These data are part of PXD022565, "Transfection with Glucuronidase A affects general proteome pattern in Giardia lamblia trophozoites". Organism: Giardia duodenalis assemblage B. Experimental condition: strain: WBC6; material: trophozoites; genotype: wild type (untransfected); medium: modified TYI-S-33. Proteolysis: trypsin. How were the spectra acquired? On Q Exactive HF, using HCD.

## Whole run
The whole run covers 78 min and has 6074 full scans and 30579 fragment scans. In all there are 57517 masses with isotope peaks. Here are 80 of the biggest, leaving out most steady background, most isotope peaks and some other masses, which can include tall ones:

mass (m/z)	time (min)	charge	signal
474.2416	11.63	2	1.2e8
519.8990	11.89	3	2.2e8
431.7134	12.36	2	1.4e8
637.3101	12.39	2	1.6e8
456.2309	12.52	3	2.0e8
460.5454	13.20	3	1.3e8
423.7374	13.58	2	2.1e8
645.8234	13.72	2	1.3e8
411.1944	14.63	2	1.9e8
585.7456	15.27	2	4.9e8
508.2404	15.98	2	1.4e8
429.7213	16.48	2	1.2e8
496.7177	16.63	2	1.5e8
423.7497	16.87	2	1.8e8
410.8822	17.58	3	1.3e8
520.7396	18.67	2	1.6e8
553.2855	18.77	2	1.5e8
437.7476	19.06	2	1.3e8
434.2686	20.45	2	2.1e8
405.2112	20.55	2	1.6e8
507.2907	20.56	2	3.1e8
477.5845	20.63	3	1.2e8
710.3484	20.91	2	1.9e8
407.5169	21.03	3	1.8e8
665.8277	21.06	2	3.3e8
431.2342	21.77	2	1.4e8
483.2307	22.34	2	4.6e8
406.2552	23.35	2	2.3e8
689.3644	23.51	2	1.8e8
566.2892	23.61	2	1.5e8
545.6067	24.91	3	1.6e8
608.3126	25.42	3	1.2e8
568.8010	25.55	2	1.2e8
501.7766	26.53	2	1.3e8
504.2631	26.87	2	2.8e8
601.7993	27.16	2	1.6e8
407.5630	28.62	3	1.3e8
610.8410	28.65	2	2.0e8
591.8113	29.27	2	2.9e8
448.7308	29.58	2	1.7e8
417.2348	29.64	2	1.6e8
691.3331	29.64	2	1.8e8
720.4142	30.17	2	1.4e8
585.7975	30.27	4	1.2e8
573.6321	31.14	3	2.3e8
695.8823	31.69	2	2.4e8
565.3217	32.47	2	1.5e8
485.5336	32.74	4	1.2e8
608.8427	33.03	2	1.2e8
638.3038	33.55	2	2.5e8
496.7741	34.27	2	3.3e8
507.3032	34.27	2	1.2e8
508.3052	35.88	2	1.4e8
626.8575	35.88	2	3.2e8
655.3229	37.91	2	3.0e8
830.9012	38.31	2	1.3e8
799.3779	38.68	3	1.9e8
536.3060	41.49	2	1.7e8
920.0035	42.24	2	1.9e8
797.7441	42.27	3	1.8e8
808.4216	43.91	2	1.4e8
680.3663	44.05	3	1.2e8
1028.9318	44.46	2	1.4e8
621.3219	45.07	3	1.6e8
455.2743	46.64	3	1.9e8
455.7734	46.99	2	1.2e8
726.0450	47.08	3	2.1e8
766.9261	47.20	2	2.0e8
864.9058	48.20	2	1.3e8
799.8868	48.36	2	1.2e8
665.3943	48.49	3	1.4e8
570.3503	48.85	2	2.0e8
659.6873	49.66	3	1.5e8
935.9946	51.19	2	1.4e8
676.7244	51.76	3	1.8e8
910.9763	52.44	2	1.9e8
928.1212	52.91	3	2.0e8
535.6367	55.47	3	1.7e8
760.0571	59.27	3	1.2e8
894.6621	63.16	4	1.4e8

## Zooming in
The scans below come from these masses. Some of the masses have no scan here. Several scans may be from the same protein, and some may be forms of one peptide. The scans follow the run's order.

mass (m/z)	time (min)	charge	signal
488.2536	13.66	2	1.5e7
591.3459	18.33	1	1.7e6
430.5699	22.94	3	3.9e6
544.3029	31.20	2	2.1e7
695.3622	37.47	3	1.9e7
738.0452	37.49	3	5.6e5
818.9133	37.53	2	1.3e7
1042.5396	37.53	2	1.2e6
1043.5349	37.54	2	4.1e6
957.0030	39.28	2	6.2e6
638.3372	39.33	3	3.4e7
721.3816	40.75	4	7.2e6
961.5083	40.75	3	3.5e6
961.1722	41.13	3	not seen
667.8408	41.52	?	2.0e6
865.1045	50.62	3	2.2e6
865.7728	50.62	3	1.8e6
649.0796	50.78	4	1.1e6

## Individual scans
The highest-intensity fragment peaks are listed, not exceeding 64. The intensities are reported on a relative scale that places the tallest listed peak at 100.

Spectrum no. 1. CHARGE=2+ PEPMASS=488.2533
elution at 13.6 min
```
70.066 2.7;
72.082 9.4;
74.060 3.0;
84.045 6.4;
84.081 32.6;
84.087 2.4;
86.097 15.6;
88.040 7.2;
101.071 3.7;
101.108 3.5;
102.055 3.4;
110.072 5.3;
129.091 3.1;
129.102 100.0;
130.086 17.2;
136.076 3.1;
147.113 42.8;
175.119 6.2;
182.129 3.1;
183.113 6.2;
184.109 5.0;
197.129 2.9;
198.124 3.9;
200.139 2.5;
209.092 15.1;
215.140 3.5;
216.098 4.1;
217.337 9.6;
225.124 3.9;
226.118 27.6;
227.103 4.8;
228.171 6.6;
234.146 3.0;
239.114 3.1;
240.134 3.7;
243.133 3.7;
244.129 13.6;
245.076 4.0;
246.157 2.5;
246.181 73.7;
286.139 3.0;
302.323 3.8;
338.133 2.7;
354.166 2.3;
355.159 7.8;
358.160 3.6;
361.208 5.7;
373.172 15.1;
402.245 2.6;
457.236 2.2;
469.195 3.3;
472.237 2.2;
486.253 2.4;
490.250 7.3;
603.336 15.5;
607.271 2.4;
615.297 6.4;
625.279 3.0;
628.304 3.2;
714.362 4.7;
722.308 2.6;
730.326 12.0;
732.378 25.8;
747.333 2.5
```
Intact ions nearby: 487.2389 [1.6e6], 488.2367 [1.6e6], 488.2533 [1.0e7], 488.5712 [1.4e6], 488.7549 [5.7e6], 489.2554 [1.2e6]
Annotation:
y1+ +K	147.113
y2+ +V	246.181
y3+ +D	361.208
y4+ +E	490.250
y5+ +I	603.336
y6+ +E	732.378
b2+ +DK	244.129
b3+ +E	373.172
b4+ +I	486.253
b5+ +E	615.297
b6+ +D	730.326
y1-H2O+	129.102
y1-NH3+	130.086
y2-H2O+	228.171
y4-H2O+	472.237
y6-H2O+	714.362
b2-H2O+	226.118
b2-NH3+	227.103
b3-H2O+	355.159
a1+	88.040
int EI-CO	215.140
int EI-H2O	225.124
int EI	243.133
int ED	245.076
int IED	358.160
imm(V)	72.082
imm(E-H2O)	84.045
imm(K-NH3)	84.081
imm(L/I)	86.097
imm(K)	101.108
imm(E)	102.055
Ranked matches: {"DKEIEDVK": 0.99}

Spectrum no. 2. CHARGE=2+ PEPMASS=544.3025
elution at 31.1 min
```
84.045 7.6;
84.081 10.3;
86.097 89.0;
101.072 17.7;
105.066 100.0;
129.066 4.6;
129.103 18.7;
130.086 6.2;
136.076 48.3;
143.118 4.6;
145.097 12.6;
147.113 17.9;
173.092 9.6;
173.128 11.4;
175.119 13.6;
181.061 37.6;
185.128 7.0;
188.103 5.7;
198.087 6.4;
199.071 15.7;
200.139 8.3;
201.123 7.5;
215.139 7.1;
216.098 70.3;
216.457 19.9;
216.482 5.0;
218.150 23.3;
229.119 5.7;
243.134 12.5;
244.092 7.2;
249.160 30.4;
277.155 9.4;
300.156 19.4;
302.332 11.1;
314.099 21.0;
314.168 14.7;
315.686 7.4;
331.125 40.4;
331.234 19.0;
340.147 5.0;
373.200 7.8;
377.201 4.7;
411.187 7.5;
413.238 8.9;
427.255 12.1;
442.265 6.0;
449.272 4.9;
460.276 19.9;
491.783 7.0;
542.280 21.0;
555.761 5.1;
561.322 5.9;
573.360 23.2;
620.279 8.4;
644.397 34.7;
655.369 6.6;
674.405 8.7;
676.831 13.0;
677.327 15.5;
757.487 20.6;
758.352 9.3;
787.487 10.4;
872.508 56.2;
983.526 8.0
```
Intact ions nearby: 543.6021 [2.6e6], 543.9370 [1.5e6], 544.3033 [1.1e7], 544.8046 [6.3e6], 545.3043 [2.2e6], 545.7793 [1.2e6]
Annotation:
y1+ +K	147.113
y2+ +A	218.150
y3+ +I	331.234
y4+ +E	460.276
y5+ +I	573.360
y6+ +A	644.397
y7+ +L	757.487
y8+ +D	872.508
b2+ +SQ	216.098
b3+ +D	331.125
y1-H2O+	129.103
y1-NH3+	130.086
y2-H2O+	200.139
y2-NH3+	201.123
y4-H2O+	442.265
y9-H2O++	491.783
b2-H2O+	198.087
b2-NH3+	199.071
b3-NH3+	314.099
a2+	188.103
int LA	185.128
int IE-CO	215.139
int DL	229.119
int IE	243.134
int QD	244.092
int DLA	300.156
int AIE	314.168
int DLAI	413.238
int LAIE	427.255
imm(E-H2O)	84.045
imm(K-NH3)	84.081
imm(L/I)	86.097
imm(Q)	101.072
Ranked matches: {"SQDLAIEIAK": 0.99}

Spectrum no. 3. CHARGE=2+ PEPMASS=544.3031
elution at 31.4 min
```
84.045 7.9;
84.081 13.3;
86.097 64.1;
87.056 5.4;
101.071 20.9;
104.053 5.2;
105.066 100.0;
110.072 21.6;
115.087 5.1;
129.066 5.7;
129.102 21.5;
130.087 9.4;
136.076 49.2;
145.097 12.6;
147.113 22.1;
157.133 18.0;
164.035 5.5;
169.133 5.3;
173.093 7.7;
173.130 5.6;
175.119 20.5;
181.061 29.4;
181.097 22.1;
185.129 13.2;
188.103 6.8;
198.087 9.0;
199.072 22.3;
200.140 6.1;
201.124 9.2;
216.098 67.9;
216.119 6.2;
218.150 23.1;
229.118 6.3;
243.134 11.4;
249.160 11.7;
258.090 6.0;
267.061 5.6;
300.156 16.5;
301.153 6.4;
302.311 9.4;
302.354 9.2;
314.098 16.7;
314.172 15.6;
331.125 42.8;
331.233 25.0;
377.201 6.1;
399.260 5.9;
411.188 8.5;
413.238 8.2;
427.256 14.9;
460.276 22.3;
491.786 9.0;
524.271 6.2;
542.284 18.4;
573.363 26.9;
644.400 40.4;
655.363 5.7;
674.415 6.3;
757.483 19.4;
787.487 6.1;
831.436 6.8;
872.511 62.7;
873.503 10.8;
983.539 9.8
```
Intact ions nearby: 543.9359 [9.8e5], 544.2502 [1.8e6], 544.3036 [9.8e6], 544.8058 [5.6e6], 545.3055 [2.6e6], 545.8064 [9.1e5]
The same precursor as scan 2 and at about the same time. The peaks in common include scan 2's y1+, y2+, y3+, y4+, y5+, y6+, y7+ and y8+.
Annotation:
y1+ +K	147.113
y2+ +A	218.150
y3+ +I	331.233
y4+ +E	460.276
y5+ +I	573.363
y6+ +A	644.400
y7+ +L	757.483
y8+ +D	872.511
b2+ +SQ	216.098
b3+ +D	331.125
y1-H2O+	129.102
y1-NH3+	130.087
y2-H2O+	200.140
y2-NH3+	201.124
y9-NH3+	983.539
y9-H2O++	491.786
b2-H2O+	198.087
b2-NH3+	199.072
b3-NH3+	314.098
a2+	188.103
int LA-CO	157.133
int LA	185.129
int DL	229.118
int IE	243.134
int DLA	300.156
int AIE	314.172
int DLAI	413.238
int LAIE	427.256
imm(E-H2O)	84.045
imm(K-NH3)	84.081
imm(L/I)	86.097
imm(Q)	101.071
Ranked matches: {"SQDLAIEIAK": 0.99}

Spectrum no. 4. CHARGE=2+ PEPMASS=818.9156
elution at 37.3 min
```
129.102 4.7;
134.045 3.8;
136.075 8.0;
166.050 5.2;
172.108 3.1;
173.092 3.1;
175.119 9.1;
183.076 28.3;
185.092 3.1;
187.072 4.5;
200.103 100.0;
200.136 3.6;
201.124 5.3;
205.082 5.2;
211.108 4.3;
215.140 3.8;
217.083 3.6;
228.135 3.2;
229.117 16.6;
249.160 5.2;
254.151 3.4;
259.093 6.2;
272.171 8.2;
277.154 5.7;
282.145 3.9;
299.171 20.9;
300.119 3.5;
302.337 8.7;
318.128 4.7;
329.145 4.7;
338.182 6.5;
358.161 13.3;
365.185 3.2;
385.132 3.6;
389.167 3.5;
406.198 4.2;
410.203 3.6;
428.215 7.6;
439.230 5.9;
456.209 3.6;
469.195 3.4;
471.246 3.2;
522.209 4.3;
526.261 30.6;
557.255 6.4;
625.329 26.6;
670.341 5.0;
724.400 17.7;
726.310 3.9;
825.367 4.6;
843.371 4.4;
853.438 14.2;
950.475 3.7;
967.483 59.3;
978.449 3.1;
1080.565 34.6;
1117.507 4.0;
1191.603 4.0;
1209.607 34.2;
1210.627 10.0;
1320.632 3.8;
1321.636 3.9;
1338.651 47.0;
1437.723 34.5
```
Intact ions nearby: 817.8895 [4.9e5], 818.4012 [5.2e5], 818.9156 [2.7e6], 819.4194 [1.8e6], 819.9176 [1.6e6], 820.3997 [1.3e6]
Annotation:
y1+ +R	175.119
y2+ +Y	338.182
y3+ +T	439.230
y4+ +S	526.261
y5+ +V	625.329
y6+ +V	724.400
y7+ +E	853.438
y8+ +N	967.483
y9+ +I	1080.565
y10+ +E	1209.607
y11+ +E	1338.651
y12+ +V	1437.723
b2+ +AQ	200.103
b3+ +V	299.171
b4+ +E	428.215
b5+ +E	557.255
b6+ +I	670.341
y10-H2O+	1191.603
y11-H2O+	1320.632
y11-NH3+	1321.636
b2-NH3+	183.076
b3-NH3+	282.145
b4-H2O+	410.203
a2+	172.108
int VE-CO	201.124
int VE-H2O	211.108
int QV	228.135
int VE	229.117
int EE	259.093
int VEE	358.161
int VEEI	471.246
imm(Y)	136.075
Ranked matches: {"AQVEEINEVVSTYR": 0.99}

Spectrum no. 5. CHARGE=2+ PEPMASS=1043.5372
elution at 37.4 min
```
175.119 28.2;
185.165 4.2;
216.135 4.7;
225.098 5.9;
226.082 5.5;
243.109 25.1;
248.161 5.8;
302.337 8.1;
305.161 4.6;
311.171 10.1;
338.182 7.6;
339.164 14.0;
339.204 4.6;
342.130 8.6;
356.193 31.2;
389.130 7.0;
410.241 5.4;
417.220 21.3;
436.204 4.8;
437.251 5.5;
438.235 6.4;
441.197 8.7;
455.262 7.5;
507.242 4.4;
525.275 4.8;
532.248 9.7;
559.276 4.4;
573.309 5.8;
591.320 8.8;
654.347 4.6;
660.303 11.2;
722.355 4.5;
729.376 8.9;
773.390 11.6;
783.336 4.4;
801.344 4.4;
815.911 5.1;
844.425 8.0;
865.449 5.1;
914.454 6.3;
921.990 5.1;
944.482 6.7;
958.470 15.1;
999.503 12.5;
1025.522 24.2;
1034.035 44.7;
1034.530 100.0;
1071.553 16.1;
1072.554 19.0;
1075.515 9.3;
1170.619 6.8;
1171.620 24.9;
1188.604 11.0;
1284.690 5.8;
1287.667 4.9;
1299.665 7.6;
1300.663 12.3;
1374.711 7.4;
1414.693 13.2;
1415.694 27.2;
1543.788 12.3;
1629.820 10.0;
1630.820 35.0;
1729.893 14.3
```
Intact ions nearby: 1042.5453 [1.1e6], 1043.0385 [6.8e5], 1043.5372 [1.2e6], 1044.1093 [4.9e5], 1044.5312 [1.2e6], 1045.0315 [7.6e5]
Annotation:
y1+ +R	175.119
y3+ +QN	417.220
y4+ +D	532.248
y5+ +Q	660.303
y6+ +L	773.390
y7+ +A	844.425
y8+ +N	958.470
y9+ +L	1071.553
y10+ +V	1170.619
y11+ +E	1299.665
y12+ +D	1414.693
y14+ +SK	1629.820
b2+ +QN	243.109
b3+ +I	356.193
b4+ +V	455.262
b8+	914.454
b2-H2O+	225.098
b2-NH3+	226.082
b3-H2O+	338.182
b3-NH3+	339.164
b4-H2O+	437.251
b4-NH3+	438.235
p-NH3++	1034.035
int SK	216.135
p-NH3++ M+1	1034.530
y9+ M+1	1072.554
y10+ M+1	1171.620
y11+ M+1	1300.663
y12+ M+1	1415.694
y14+ M+1	1630.820
Ranked matches: {"QNIVSKDEVLNALQDQNR picked at isotope +2": 0.65, "QNIVSKDEVLN[Deamidated]ALQDQNR picked at isotope +1": 0.30}
Deamidation and a 13C precursor both add about 1 Da.

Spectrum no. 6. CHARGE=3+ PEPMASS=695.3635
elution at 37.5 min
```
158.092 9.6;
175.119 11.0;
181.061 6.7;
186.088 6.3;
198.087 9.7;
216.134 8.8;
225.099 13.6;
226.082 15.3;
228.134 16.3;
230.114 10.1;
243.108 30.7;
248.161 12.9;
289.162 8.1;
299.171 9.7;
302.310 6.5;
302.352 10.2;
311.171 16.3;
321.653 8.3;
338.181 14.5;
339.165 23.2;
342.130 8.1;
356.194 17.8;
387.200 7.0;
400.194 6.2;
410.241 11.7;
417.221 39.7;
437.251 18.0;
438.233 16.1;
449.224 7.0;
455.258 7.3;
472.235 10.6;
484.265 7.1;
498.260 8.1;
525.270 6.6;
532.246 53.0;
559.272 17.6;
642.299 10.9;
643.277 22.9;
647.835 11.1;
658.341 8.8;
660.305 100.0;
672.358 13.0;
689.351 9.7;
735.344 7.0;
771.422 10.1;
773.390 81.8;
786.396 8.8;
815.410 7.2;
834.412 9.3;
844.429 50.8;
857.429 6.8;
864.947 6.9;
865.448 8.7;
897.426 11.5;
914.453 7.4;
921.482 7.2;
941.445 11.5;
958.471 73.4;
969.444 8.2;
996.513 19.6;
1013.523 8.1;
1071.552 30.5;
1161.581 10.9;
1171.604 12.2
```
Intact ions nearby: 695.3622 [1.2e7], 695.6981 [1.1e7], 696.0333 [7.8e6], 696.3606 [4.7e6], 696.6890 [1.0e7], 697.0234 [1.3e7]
Annotation:
y1+ +R	175.119
y2+ +N	289.162
y3+ +Q	417.221
y4+ +D	532.246
y5+ +Q	660.305
y6+ +L	773.390
y6++	387.200
y7+ +A	844.429
y8+ +N	958.471
y9+ +L	1071.552
y14++	815.410
y15++ +V	864.947
y16++ +I	921.482
b2+ +QN	243.108
b3+ +I	356.194
b4+ +V	455.258
b8+	914.453
b9+ +V	1013.523
y1-NH3+	158.092
y3-NH3+	400.194
y5-H2O+	642.299
y5-NH3+	643.277
y5-H2O++	321.653
y8-NH3+	941.445
b2-H2O+	225.099
b2-NH3+	226.082
b3-H2O+	338.181
b3-NH3+	339.165
b4-H2O+	437.251
b4-NH3+	438.233
b5-NH3+	525.270
b8-NH3+	897.426
b8-NH3++	449.224
b9-NH3+	996.513
b9-H2O++	498.260
b12-NH3++	647.835
p-H2O+++	689.351
int NA	186.088
int SK	216.134
int NI	228.134
int LNA	299.171
y15++ M+1	865.448
Ranked matches: {"QNIVSKDEVLNALQDQNR": 0.99}

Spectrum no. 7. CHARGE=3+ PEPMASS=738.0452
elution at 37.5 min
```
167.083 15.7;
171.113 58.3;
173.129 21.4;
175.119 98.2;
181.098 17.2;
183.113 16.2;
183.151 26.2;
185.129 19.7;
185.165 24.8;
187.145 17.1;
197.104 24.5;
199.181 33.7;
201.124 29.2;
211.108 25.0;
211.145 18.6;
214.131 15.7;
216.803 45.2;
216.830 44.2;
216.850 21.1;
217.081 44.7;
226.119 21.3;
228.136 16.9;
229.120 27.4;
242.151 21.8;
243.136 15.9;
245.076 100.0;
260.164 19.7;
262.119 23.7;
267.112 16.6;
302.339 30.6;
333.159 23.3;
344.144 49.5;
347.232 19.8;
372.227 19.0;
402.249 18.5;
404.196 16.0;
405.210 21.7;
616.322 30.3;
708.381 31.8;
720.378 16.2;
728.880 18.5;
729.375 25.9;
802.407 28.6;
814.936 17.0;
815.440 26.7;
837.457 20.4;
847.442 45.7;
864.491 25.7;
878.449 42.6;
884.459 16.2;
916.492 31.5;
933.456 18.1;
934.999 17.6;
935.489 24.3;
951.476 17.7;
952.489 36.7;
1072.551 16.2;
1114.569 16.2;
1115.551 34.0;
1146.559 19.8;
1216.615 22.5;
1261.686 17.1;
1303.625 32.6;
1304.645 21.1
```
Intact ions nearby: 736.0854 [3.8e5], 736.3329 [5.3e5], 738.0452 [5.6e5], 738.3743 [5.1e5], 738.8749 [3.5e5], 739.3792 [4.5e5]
Annotation:
y12++	729.375
y15++ +NAL	878.449
y16++ +L	934.999
b2+ +DE	245.076
b3+ +V	344.144
y2-NH3+	201.124
y4-H2O++	229.120
y12-H2O++	720.378
a2+	217.081
Ranked matches: {"DEVLNALQDQNREVIEQAK": 0.60}

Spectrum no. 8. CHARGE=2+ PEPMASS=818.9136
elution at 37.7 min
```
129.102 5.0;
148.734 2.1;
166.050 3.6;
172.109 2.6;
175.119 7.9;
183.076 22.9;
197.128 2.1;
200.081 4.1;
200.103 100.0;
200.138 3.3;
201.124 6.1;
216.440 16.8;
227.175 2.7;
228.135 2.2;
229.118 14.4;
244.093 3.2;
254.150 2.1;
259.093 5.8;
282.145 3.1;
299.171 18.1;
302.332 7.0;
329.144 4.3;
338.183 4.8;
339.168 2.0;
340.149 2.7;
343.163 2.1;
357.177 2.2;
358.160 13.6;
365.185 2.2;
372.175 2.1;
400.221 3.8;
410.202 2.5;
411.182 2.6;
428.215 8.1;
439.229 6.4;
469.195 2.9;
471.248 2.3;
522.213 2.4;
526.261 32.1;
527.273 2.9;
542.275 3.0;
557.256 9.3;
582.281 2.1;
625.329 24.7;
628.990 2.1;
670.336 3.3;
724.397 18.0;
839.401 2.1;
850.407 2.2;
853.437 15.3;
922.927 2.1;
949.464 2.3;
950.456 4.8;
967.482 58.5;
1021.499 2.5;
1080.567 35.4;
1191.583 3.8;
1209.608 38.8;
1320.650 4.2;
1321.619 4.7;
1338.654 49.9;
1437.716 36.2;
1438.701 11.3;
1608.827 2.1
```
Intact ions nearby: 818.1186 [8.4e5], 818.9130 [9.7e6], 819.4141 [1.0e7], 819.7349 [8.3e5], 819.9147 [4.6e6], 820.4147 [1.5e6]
The same precursor as scan 4 and at about the same time. Recurring here: scan 4's y5+, y6+, y7+, y8+, y9+, y10+, y11+ and y12+.
Annotation:
y1+ +R	175.119
y2+ +Y	338.183
y3+ +T	439.229
y4+ +S	526.261
y5+ +V	625.329
y6+ +V	724.397
y7+ +E	853.437
y8+ +N	967.482
y9+ +I	1080.567
y10+ +E	1209.608
y11+ +E	1338.654
y12+ +V	1437.716
b2+ +AQ	200.103
b3+ +V	299.171
b4+ +E	428.215
b5+ +E	557.256
b6+ +I	670.336
y8-H2O+	949.464
y8-NH3+	950.456
y11-H2O+	1320.650
y11-NH3+	1321.619
b2-NH3+	183.076
b3-NH3+	282.145
b4-H2O+	410.202
b4-NH3+	411.182
a2+	172.109
a4+	400.221
int QV-CO	200.138
int VE-CO	201.124
int QV	228.135
int VE	229.118
int NE	244.093
int EE	259.093
int QVE-H2O	339.168
int VEE-H2O	340.149
int NEV	343.163
int QVE	357.177
int VEE	358.160
int EEI	372.175
Ranked matches: {"AQVEEINEVVSTYR": 0.99}

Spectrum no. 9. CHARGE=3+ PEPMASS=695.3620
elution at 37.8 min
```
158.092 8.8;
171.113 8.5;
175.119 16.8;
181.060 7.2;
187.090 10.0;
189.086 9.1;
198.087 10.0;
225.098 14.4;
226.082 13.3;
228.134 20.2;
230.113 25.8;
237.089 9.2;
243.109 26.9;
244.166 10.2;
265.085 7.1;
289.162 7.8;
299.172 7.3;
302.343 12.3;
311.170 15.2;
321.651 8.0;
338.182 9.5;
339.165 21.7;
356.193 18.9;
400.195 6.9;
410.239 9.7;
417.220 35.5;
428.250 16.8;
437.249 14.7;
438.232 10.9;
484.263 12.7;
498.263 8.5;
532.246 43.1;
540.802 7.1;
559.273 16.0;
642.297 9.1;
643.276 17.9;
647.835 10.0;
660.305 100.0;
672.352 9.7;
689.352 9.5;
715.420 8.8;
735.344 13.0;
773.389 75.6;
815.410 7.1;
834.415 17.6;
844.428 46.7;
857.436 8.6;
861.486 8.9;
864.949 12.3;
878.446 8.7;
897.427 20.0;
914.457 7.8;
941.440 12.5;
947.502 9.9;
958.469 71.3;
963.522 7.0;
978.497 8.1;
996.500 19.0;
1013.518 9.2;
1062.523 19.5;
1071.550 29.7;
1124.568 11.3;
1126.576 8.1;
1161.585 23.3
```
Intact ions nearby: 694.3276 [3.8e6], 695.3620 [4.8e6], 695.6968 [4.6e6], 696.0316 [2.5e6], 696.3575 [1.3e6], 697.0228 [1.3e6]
Same precursor as scan 6 and at about the same time. Recurring here: scan 6's y4+, y5+, y6+, y7+, y8+, y9+, y14++ and y15++.
Annotation:
y1+ +R	175.119
y2+ +N	289.162
y3+ +Q	417.220
y4+ +D	532.246
y5+ +Q	660.305
y6+ +L	773.389
y7+ +A	844.428
y8+ +N	958.469
y9+ +L	1071.550
y14++	815.410
y15++ +V	864.949
b2+ +QN	243.109
b3+ +I	356.193
b8+	914.457
b9+ +V	1013.518
y1-NH3+	158.092
y3-NH3+	400.195
y5-H2O+	642.297
y5-NH3+	643.276
y5-H2O++	321.651
y8-NH3+	941.440
b2-H2O+	225.098
b2-NH3+	226.082
b3-H2O+	338.182
b3-NH3+	339.165
b4-H2O+	437.249
b4-NH3+	438.232
b8-NH3+	897.427
b9-NH3+	996.500
b9-H2O++	498.263
b12-NH3++	647.835
p-H2O+++	689.352
int NI	228.134
int LNA	299.172
Ranked matches: {"QNIVSKDEVLNALQDQNR": 0.99}

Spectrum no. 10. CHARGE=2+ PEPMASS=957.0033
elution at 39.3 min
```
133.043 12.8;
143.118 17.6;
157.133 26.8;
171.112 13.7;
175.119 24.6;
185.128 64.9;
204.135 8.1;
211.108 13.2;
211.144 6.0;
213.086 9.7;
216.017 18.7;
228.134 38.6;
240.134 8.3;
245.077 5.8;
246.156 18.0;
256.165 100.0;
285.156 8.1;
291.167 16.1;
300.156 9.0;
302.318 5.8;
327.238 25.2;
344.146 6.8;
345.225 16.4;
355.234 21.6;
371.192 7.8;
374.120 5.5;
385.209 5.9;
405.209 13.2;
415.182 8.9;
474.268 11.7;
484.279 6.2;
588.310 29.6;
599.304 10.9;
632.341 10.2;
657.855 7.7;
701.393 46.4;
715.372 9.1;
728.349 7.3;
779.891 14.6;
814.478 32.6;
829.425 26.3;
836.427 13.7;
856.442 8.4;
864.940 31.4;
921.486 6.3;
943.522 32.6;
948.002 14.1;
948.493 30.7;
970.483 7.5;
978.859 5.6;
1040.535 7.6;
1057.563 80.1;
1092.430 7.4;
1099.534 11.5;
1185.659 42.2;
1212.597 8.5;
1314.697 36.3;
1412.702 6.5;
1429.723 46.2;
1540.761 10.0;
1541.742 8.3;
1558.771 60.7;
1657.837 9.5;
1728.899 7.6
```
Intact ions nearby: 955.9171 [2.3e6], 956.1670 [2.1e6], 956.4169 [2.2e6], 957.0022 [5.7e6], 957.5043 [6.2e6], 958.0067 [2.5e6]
Annotation:
y1+ +R	175.119
y2+ +A	246.156
y3+ +V	345.225
y4+ +E	474.268
y5+ +N	588.310
y6+ +L	701.393
y7+ +I	814.478
y8+ +E	943.522
y9+ +N	1057.563
y10+ +K	1185.659
y11+ +E	1314.697
y11++	657.855
y12+ +D	1429.723
y12++	715.372
y13+ +E	1558.771
y13++	779.891
y14+ +V	1657.837
y14++	829.425
y15++ +A	864.940
y16++ +L	921.486
b2+ +AL	185.128
b3+ +A	256.165
b4+ +V	355.234
b5+ +E	484.279
b6+ +D	599.304
b7+ +E	728.349
b8+ +K	856.442
b9+ +N	970.483
b10+ +E	1099.534
y9-NH3+	1040.535
y12-NH3+	1412.702
y13-H2O+	1540.761
y13-NH3+	1541.742
a2+	157.133
a4+	327.238
p-H2O++	948.002
p-NH3++	948.493
int AV-CO	143.118
int AV	171.112
int LN	228.134
int ED	245.077
int AVE	300.156
int VED	344.146
int EDE	374.120
int AVED	415.182
Ranked matches: {"ALAVEDEKNEILNEVAR": 0.99}

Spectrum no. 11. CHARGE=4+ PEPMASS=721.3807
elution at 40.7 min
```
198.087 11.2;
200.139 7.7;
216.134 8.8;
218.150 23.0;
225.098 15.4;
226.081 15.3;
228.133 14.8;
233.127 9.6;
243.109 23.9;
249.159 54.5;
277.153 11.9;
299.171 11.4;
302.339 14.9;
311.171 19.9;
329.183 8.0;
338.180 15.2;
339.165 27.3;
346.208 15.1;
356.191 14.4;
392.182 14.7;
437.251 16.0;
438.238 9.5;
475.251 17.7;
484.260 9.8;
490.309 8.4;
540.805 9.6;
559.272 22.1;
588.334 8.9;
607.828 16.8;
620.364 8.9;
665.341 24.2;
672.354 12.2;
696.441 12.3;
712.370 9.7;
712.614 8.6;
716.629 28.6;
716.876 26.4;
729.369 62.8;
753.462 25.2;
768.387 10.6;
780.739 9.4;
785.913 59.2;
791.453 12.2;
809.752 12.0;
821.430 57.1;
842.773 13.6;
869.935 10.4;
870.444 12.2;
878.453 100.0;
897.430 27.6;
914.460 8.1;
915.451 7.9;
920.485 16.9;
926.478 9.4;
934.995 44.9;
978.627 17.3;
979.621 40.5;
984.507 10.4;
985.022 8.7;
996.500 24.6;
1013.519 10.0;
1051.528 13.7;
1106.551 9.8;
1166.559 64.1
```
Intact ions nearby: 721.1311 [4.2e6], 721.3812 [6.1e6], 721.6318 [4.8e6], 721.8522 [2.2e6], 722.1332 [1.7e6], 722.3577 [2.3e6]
Annotation:
y2+ +AK	218.150
y3+ +Q	346.208
y4+ +E	475.251
y5+ +I	588.334
y10++	607.828
y11++ +D	665.341
y12++ +Q	729.369
y13++ +L	785.913
y14++ +A	821.430
y15++ +N	878.453
y16++ +L	934.995
y19++ +DEV	1106.551
y20+++ +K	780.739
y21+++ +S	809.752
y22+++ +V	842.773
b2+ +QN	243.109
b3+ +I	356.191
b8+	914.460
b9+ +V	1013.519
y2-H2O+	200.139
y3-NH3+	329.183
y15-NH3++	869.935
y16-NH3++	926.478
b2-H2O+	225.098
b2-NH3+	226.081
b3-H2O+	338.180
b3-NH3+	339.165
b4-H2O+	437.251
b4-NH3+	438.238
b7-NH3+	768.387
b8-NH3+	897.430
b9-NH3+	996.500
p-H2O++++	716.629
p-NH3++++	716.876
int SK	216.134
int NI	228.133
int LNA	299.171
y15-NH3++ M+1	870.444
Ranked matches: {"QNIVSKDEVLNALQDQNREVIEQAK picked at isotope +1": 0.99}

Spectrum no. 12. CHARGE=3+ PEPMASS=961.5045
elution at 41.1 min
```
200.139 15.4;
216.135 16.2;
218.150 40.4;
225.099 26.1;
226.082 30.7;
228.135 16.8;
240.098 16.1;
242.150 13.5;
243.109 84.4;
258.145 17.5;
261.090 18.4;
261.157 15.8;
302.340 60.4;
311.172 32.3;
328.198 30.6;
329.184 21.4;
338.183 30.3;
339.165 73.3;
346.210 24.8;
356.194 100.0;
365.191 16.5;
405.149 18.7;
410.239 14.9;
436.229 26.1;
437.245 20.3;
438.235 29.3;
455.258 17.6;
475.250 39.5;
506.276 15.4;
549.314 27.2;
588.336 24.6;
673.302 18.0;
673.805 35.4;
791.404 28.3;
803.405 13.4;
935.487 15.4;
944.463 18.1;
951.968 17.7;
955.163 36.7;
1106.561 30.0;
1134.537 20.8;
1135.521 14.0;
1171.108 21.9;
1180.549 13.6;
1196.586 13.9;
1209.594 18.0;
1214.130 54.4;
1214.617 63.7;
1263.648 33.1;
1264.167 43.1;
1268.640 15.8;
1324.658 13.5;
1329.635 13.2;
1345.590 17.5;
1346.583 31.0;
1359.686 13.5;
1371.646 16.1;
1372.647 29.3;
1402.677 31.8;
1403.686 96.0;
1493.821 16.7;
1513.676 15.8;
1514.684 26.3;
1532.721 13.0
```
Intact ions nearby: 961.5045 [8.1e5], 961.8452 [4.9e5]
Annotation:
y2+ +AK	218.150
y3+ +Q	346.210
y4+ +E	475.250
y5+ +I	588.336
y16++	935.487
y20++	1171.108
y21++ +S	1214.617
y22++ +V	1264.167
b2+ +QN	243.109
b3+ +I	356.194
b4+ +V	455.258
y2-H2O+	200.139
y3-NH3+	329.184
b2-H2O+	225.099
b2-NH3+	226.082
b3-H2O+	338.183
b3-NH3+	339.165
b4-NH3+	438.235
b23-NH3++	1324.658
b24-H2O++	1359.686
a3+	328.198
int SK	216.135
int NI	228.135
int LQ	242.150
Ranked matches: {"QNIVSKDEVLN[Deamidated]ALQDQNREVIEQAK": 0.35, "QNIVSKDEVLNALQDQNREVIEQAK picked at isotope +1": 0.20, "QNIVSKDEVLNALQDQN[Deamidated]REVIEQAK": 0.15, "QNIVSKDEVLNALQ[Deamidated]DQNREVIEQAK": 0.10}
Deamidation and a 13C precursor both add about 1 Da.

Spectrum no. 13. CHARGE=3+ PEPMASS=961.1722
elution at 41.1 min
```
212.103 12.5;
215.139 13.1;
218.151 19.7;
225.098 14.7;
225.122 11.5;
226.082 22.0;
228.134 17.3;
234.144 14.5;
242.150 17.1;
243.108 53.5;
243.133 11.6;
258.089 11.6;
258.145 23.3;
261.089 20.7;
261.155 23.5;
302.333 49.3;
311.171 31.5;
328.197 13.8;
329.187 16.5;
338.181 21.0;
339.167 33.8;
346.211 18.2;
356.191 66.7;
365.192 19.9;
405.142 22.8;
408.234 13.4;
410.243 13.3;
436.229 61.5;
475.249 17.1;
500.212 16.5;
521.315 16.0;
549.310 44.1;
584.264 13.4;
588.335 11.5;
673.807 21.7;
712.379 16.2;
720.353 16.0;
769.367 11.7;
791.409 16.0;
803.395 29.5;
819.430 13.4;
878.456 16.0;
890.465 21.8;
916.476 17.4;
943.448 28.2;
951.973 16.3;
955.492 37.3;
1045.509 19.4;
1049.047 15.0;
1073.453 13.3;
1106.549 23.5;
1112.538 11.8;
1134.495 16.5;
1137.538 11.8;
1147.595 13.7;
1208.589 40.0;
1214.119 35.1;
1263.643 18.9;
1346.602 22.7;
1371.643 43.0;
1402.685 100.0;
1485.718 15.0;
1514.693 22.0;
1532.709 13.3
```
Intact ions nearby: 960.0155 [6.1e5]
Compared with scan 6, the neutral mass is about 797.43 Da heavier. Shared peaks include that scan's b2+ and b3+. Shifted by that mass, divided by the ion's charge: scan 6's y14++ to 1214.119 (y21++ here), y15++ to 1263.643 (y22++ here).
Annotation:
y2+ +AK	218.151
y3+ +Q	346.211
y4+ +E	475.249
y5+ +I	588.335
y15++	878.456
y18++ +EVL	1049.047
y19++ +D	1106.549
y21++ +SK	1214.119
y22++ +V	1263.643
b2+ +QN	243.108
b3+ +I	356.191
b17++	955.492
b20++ +REV	1147.595
y3-NH3+	329.187
y12-H2O++	720.353
b2-H2O+	225.098
b2-NH3+	226.082
b3-H2O+	338.181
b3-NH3+	339.167
a3+	328.197
Ranked matches: {"QNIVSKDEVLNALQDQNREVIEQAK": 0.90}

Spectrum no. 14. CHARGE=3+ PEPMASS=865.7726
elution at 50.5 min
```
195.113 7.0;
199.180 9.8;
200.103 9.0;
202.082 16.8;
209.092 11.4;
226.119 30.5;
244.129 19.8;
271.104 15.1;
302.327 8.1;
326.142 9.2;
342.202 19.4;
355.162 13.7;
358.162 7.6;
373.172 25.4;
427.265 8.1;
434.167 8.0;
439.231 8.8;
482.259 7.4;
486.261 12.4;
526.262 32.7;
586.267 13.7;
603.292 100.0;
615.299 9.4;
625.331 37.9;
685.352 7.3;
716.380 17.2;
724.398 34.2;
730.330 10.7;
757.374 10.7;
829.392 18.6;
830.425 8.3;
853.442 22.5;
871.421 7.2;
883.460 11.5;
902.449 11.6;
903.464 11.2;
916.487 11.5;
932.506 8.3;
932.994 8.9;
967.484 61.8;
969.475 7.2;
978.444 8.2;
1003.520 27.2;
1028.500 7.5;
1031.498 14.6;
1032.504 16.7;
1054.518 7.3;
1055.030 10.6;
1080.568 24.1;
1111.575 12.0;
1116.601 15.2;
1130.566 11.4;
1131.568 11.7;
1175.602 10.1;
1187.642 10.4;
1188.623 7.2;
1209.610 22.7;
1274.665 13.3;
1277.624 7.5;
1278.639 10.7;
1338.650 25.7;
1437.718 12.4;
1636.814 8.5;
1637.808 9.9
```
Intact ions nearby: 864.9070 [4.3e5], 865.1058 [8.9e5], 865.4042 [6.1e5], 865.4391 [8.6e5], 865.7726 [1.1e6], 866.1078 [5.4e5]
Annotation:
y3+ +TYR	439.231
y4+ +S	526.262
y5+ +V	625.331
y6+ +V	724.398
y7+ +E	853.442
y8+ +N	967.484
y9+ +I	1080.568
y10+ +E	1209.610
y11+ +E	1338.650
y12+ +V	1437.718
y14+ +AQ	1636.814
y16++ +VK	932.506
y18++ +ED	1054.518
y20++ +EI	1175.602
b2+ +DK	244.129
b3+ +E	373.172
b4+ +I	486.261
b5+ +E	615.299
b6+ +D	730.330
b7+ +V	829.392
b13++	757.374
b2-H2O+	226.119
b3-H2O+	355.162
int AQ	200.103
int IED	358.162
int VKAQ	427.265
y14+ M+1	1637.808
Ranked matches: {"DKEIEDVKAQVEEINEVVSTYR picked at isotope +2": 0.98}

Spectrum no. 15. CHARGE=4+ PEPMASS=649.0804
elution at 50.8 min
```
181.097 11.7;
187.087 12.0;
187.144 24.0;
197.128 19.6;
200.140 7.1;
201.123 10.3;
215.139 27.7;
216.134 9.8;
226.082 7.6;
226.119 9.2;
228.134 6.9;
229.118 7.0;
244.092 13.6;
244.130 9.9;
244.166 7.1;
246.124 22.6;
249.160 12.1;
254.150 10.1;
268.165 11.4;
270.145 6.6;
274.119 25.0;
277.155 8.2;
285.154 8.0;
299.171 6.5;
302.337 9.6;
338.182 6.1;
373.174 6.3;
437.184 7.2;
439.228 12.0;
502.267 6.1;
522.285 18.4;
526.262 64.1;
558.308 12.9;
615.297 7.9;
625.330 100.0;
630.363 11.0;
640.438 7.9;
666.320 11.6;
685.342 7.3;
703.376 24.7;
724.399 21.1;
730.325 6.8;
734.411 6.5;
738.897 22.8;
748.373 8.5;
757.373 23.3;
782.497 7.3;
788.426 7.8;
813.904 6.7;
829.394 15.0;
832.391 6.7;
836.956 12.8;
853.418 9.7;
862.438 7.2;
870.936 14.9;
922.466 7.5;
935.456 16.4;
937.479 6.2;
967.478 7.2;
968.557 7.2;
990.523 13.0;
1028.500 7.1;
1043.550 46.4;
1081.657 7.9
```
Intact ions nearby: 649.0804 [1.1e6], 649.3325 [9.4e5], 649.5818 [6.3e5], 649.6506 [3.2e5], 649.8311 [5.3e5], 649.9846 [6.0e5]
Compared with scan 4, the neutral mass is about 956.48 Da heavier. Shared peaks include that scan's y2+, y3+, y4+, y5+, y6+ and y8+.
Annotation:
y2+ +YR	338.182
y3+ +T	439.228
y4+ +S	526.262
y5+ +V	625.330
y6+ +V	724.399
y8+ +NE	967.478
b2+ +DK	244.130
b3+ +E	373.174
b3++	187.087
b5+ +IE	615.297
b6+ +D	730.325
b7+ +V	829.394
b13++	757.373
b15++ +IN	870.936
b16++ +E	935.456
b2-H2O+	226.119
b13-H2O++	748.373
a2+	216.134
int KA	200.140
int VE-CO	201.123
int NE-H2O	226.082
int QV	228.134
int VE	229.118
int NE	244.092
int AQV	299.171
Ranked matches: {"DKEIEDVKAQVEEINEVVSTYR": 0.99}

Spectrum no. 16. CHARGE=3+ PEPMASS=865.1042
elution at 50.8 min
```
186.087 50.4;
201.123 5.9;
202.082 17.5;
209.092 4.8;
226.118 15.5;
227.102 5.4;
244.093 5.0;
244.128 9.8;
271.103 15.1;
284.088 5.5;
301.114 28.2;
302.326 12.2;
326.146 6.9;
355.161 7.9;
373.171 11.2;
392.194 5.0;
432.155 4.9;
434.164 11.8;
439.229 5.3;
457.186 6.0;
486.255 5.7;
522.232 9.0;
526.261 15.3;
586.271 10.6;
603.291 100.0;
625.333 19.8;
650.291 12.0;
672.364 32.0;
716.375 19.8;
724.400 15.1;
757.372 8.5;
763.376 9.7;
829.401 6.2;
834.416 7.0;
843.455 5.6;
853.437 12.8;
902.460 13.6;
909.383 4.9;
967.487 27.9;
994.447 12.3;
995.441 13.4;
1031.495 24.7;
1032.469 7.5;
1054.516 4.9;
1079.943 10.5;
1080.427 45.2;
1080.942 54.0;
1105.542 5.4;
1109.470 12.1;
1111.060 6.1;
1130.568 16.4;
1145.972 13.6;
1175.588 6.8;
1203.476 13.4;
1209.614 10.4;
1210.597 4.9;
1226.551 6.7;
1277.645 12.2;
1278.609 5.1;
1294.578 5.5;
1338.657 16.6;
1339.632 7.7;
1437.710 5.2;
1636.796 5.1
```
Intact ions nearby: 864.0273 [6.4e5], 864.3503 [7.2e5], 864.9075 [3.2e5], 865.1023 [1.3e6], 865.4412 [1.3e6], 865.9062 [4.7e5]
The same neutral mass as scan 15, at another charge and at about the same time. Shared peaks include that scan's b3+, b7+, b13++, y3+, y4+, y5+, y6+ and y8+.
Annotation:
y3+ +TYR	439.229
y4+ +S	526.261
y5+ +V	625.333
y6+ +V	724.400
y7+ +E	853.437
y8+ +N	967.487
y10+ +EI	1209.614
y11+ +E	1338.657
y12+ +V	1437.710
y14+ +AQ	1636.796
y18++	1054.516
y19++ +I	1111.060
y20++ +E	1175.588
b2+ +DK	244.128
b3+ +E	373.171
b4+ +I	486.255
b7+ +EDV	829.401
b13++	757.372
b2-H2O+	226.118
b2-NH3+	227.102
b3-H2O+	355.161
Ranked matches: {"DKEIEDVKAQVEEINEVVSTYR": 0.99}
Probable second peptide in the scan: NSSYFVEWIPNNMK, charge 2, m/z 864.90; its peaks: b2+ 202.082, y3+ 392.194, y5+ 603.291, y6+ 716.375, y7+ 902.460, y8+ 1031.495, y9+ 1130.568

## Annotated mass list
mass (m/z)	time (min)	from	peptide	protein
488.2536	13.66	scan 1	DKEIEDVK	Protein 21.1 (A0A132P0C5)
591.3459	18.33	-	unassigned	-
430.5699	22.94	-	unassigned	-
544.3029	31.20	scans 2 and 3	SQDLAIEIAK	Protein 21.1 (A0A132P0C5)
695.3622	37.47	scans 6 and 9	QNIVSKDEVLNALQDQNR	Protein 21.1 (A0A132P0C5)
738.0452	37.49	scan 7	DEVLNALQDQNREVIEQAK (uncertain)	Protein 21.1 (A0A132P0C5), if the peptide is right
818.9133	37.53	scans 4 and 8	AQVEEINEVVSTYR	Protein 21.1 (A0A132P0C5)
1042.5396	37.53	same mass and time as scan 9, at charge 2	QNIVSKDEVLNALQDQNR	Protein 21.1 (A0A132P0C5)
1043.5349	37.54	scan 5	QNIVSKDEVLNALQDQNR picked at isotope +2 (uncertain)	Protein 21.1 (A0A132P0C5)
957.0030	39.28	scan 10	ALAVEDEKNEILNEVAR	Protein 21.1 (A0A132P0C5)
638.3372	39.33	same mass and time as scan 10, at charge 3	ALAVEDEKNEILNEVAR	Protein 21.1 (A0A132P0C5)
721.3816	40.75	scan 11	QNIVSKDEVLNALQDQNREVIEQAK picked at isotope +1	Protein 21.1 (A0A132P0C5)
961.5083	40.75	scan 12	QNIVSKDEVLN[Deamidated]ALQDQNREVIEQAK (only a guess)	Protein 21.1 (A0A132P0C5), if the peptide is right
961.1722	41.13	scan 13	QNIVSKDEVLNALQDQNREVIEQAK	Protein 21.1 (A0A132P0C5)
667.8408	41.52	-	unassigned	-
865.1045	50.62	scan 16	DKEIEDVKAQVEEINEVVSTYR	Protein 21.1 (A0A132P0C5)
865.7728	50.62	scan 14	DKEIEDVKAQVEEINEVVSTYR picked at isotope +2	Protein 21.1 (A0A132P0C5)
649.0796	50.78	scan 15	DKEIEDVKAQVEEINEVVSTYR	Protein 21.1 (A0A132P0C5)

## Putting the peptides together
- Scans 1, 2, 3, 4, 5, 6, 8, 9, 10, 11, 13, 14, 15 and 16: 7 peptides of Protein 21.1 (QR46_0232, A0A132P0C5). These scans cover residues 381-405, 411-420, 443-464 and 467-483 of its 786 residues. Scans 7 and 12 may belong here too.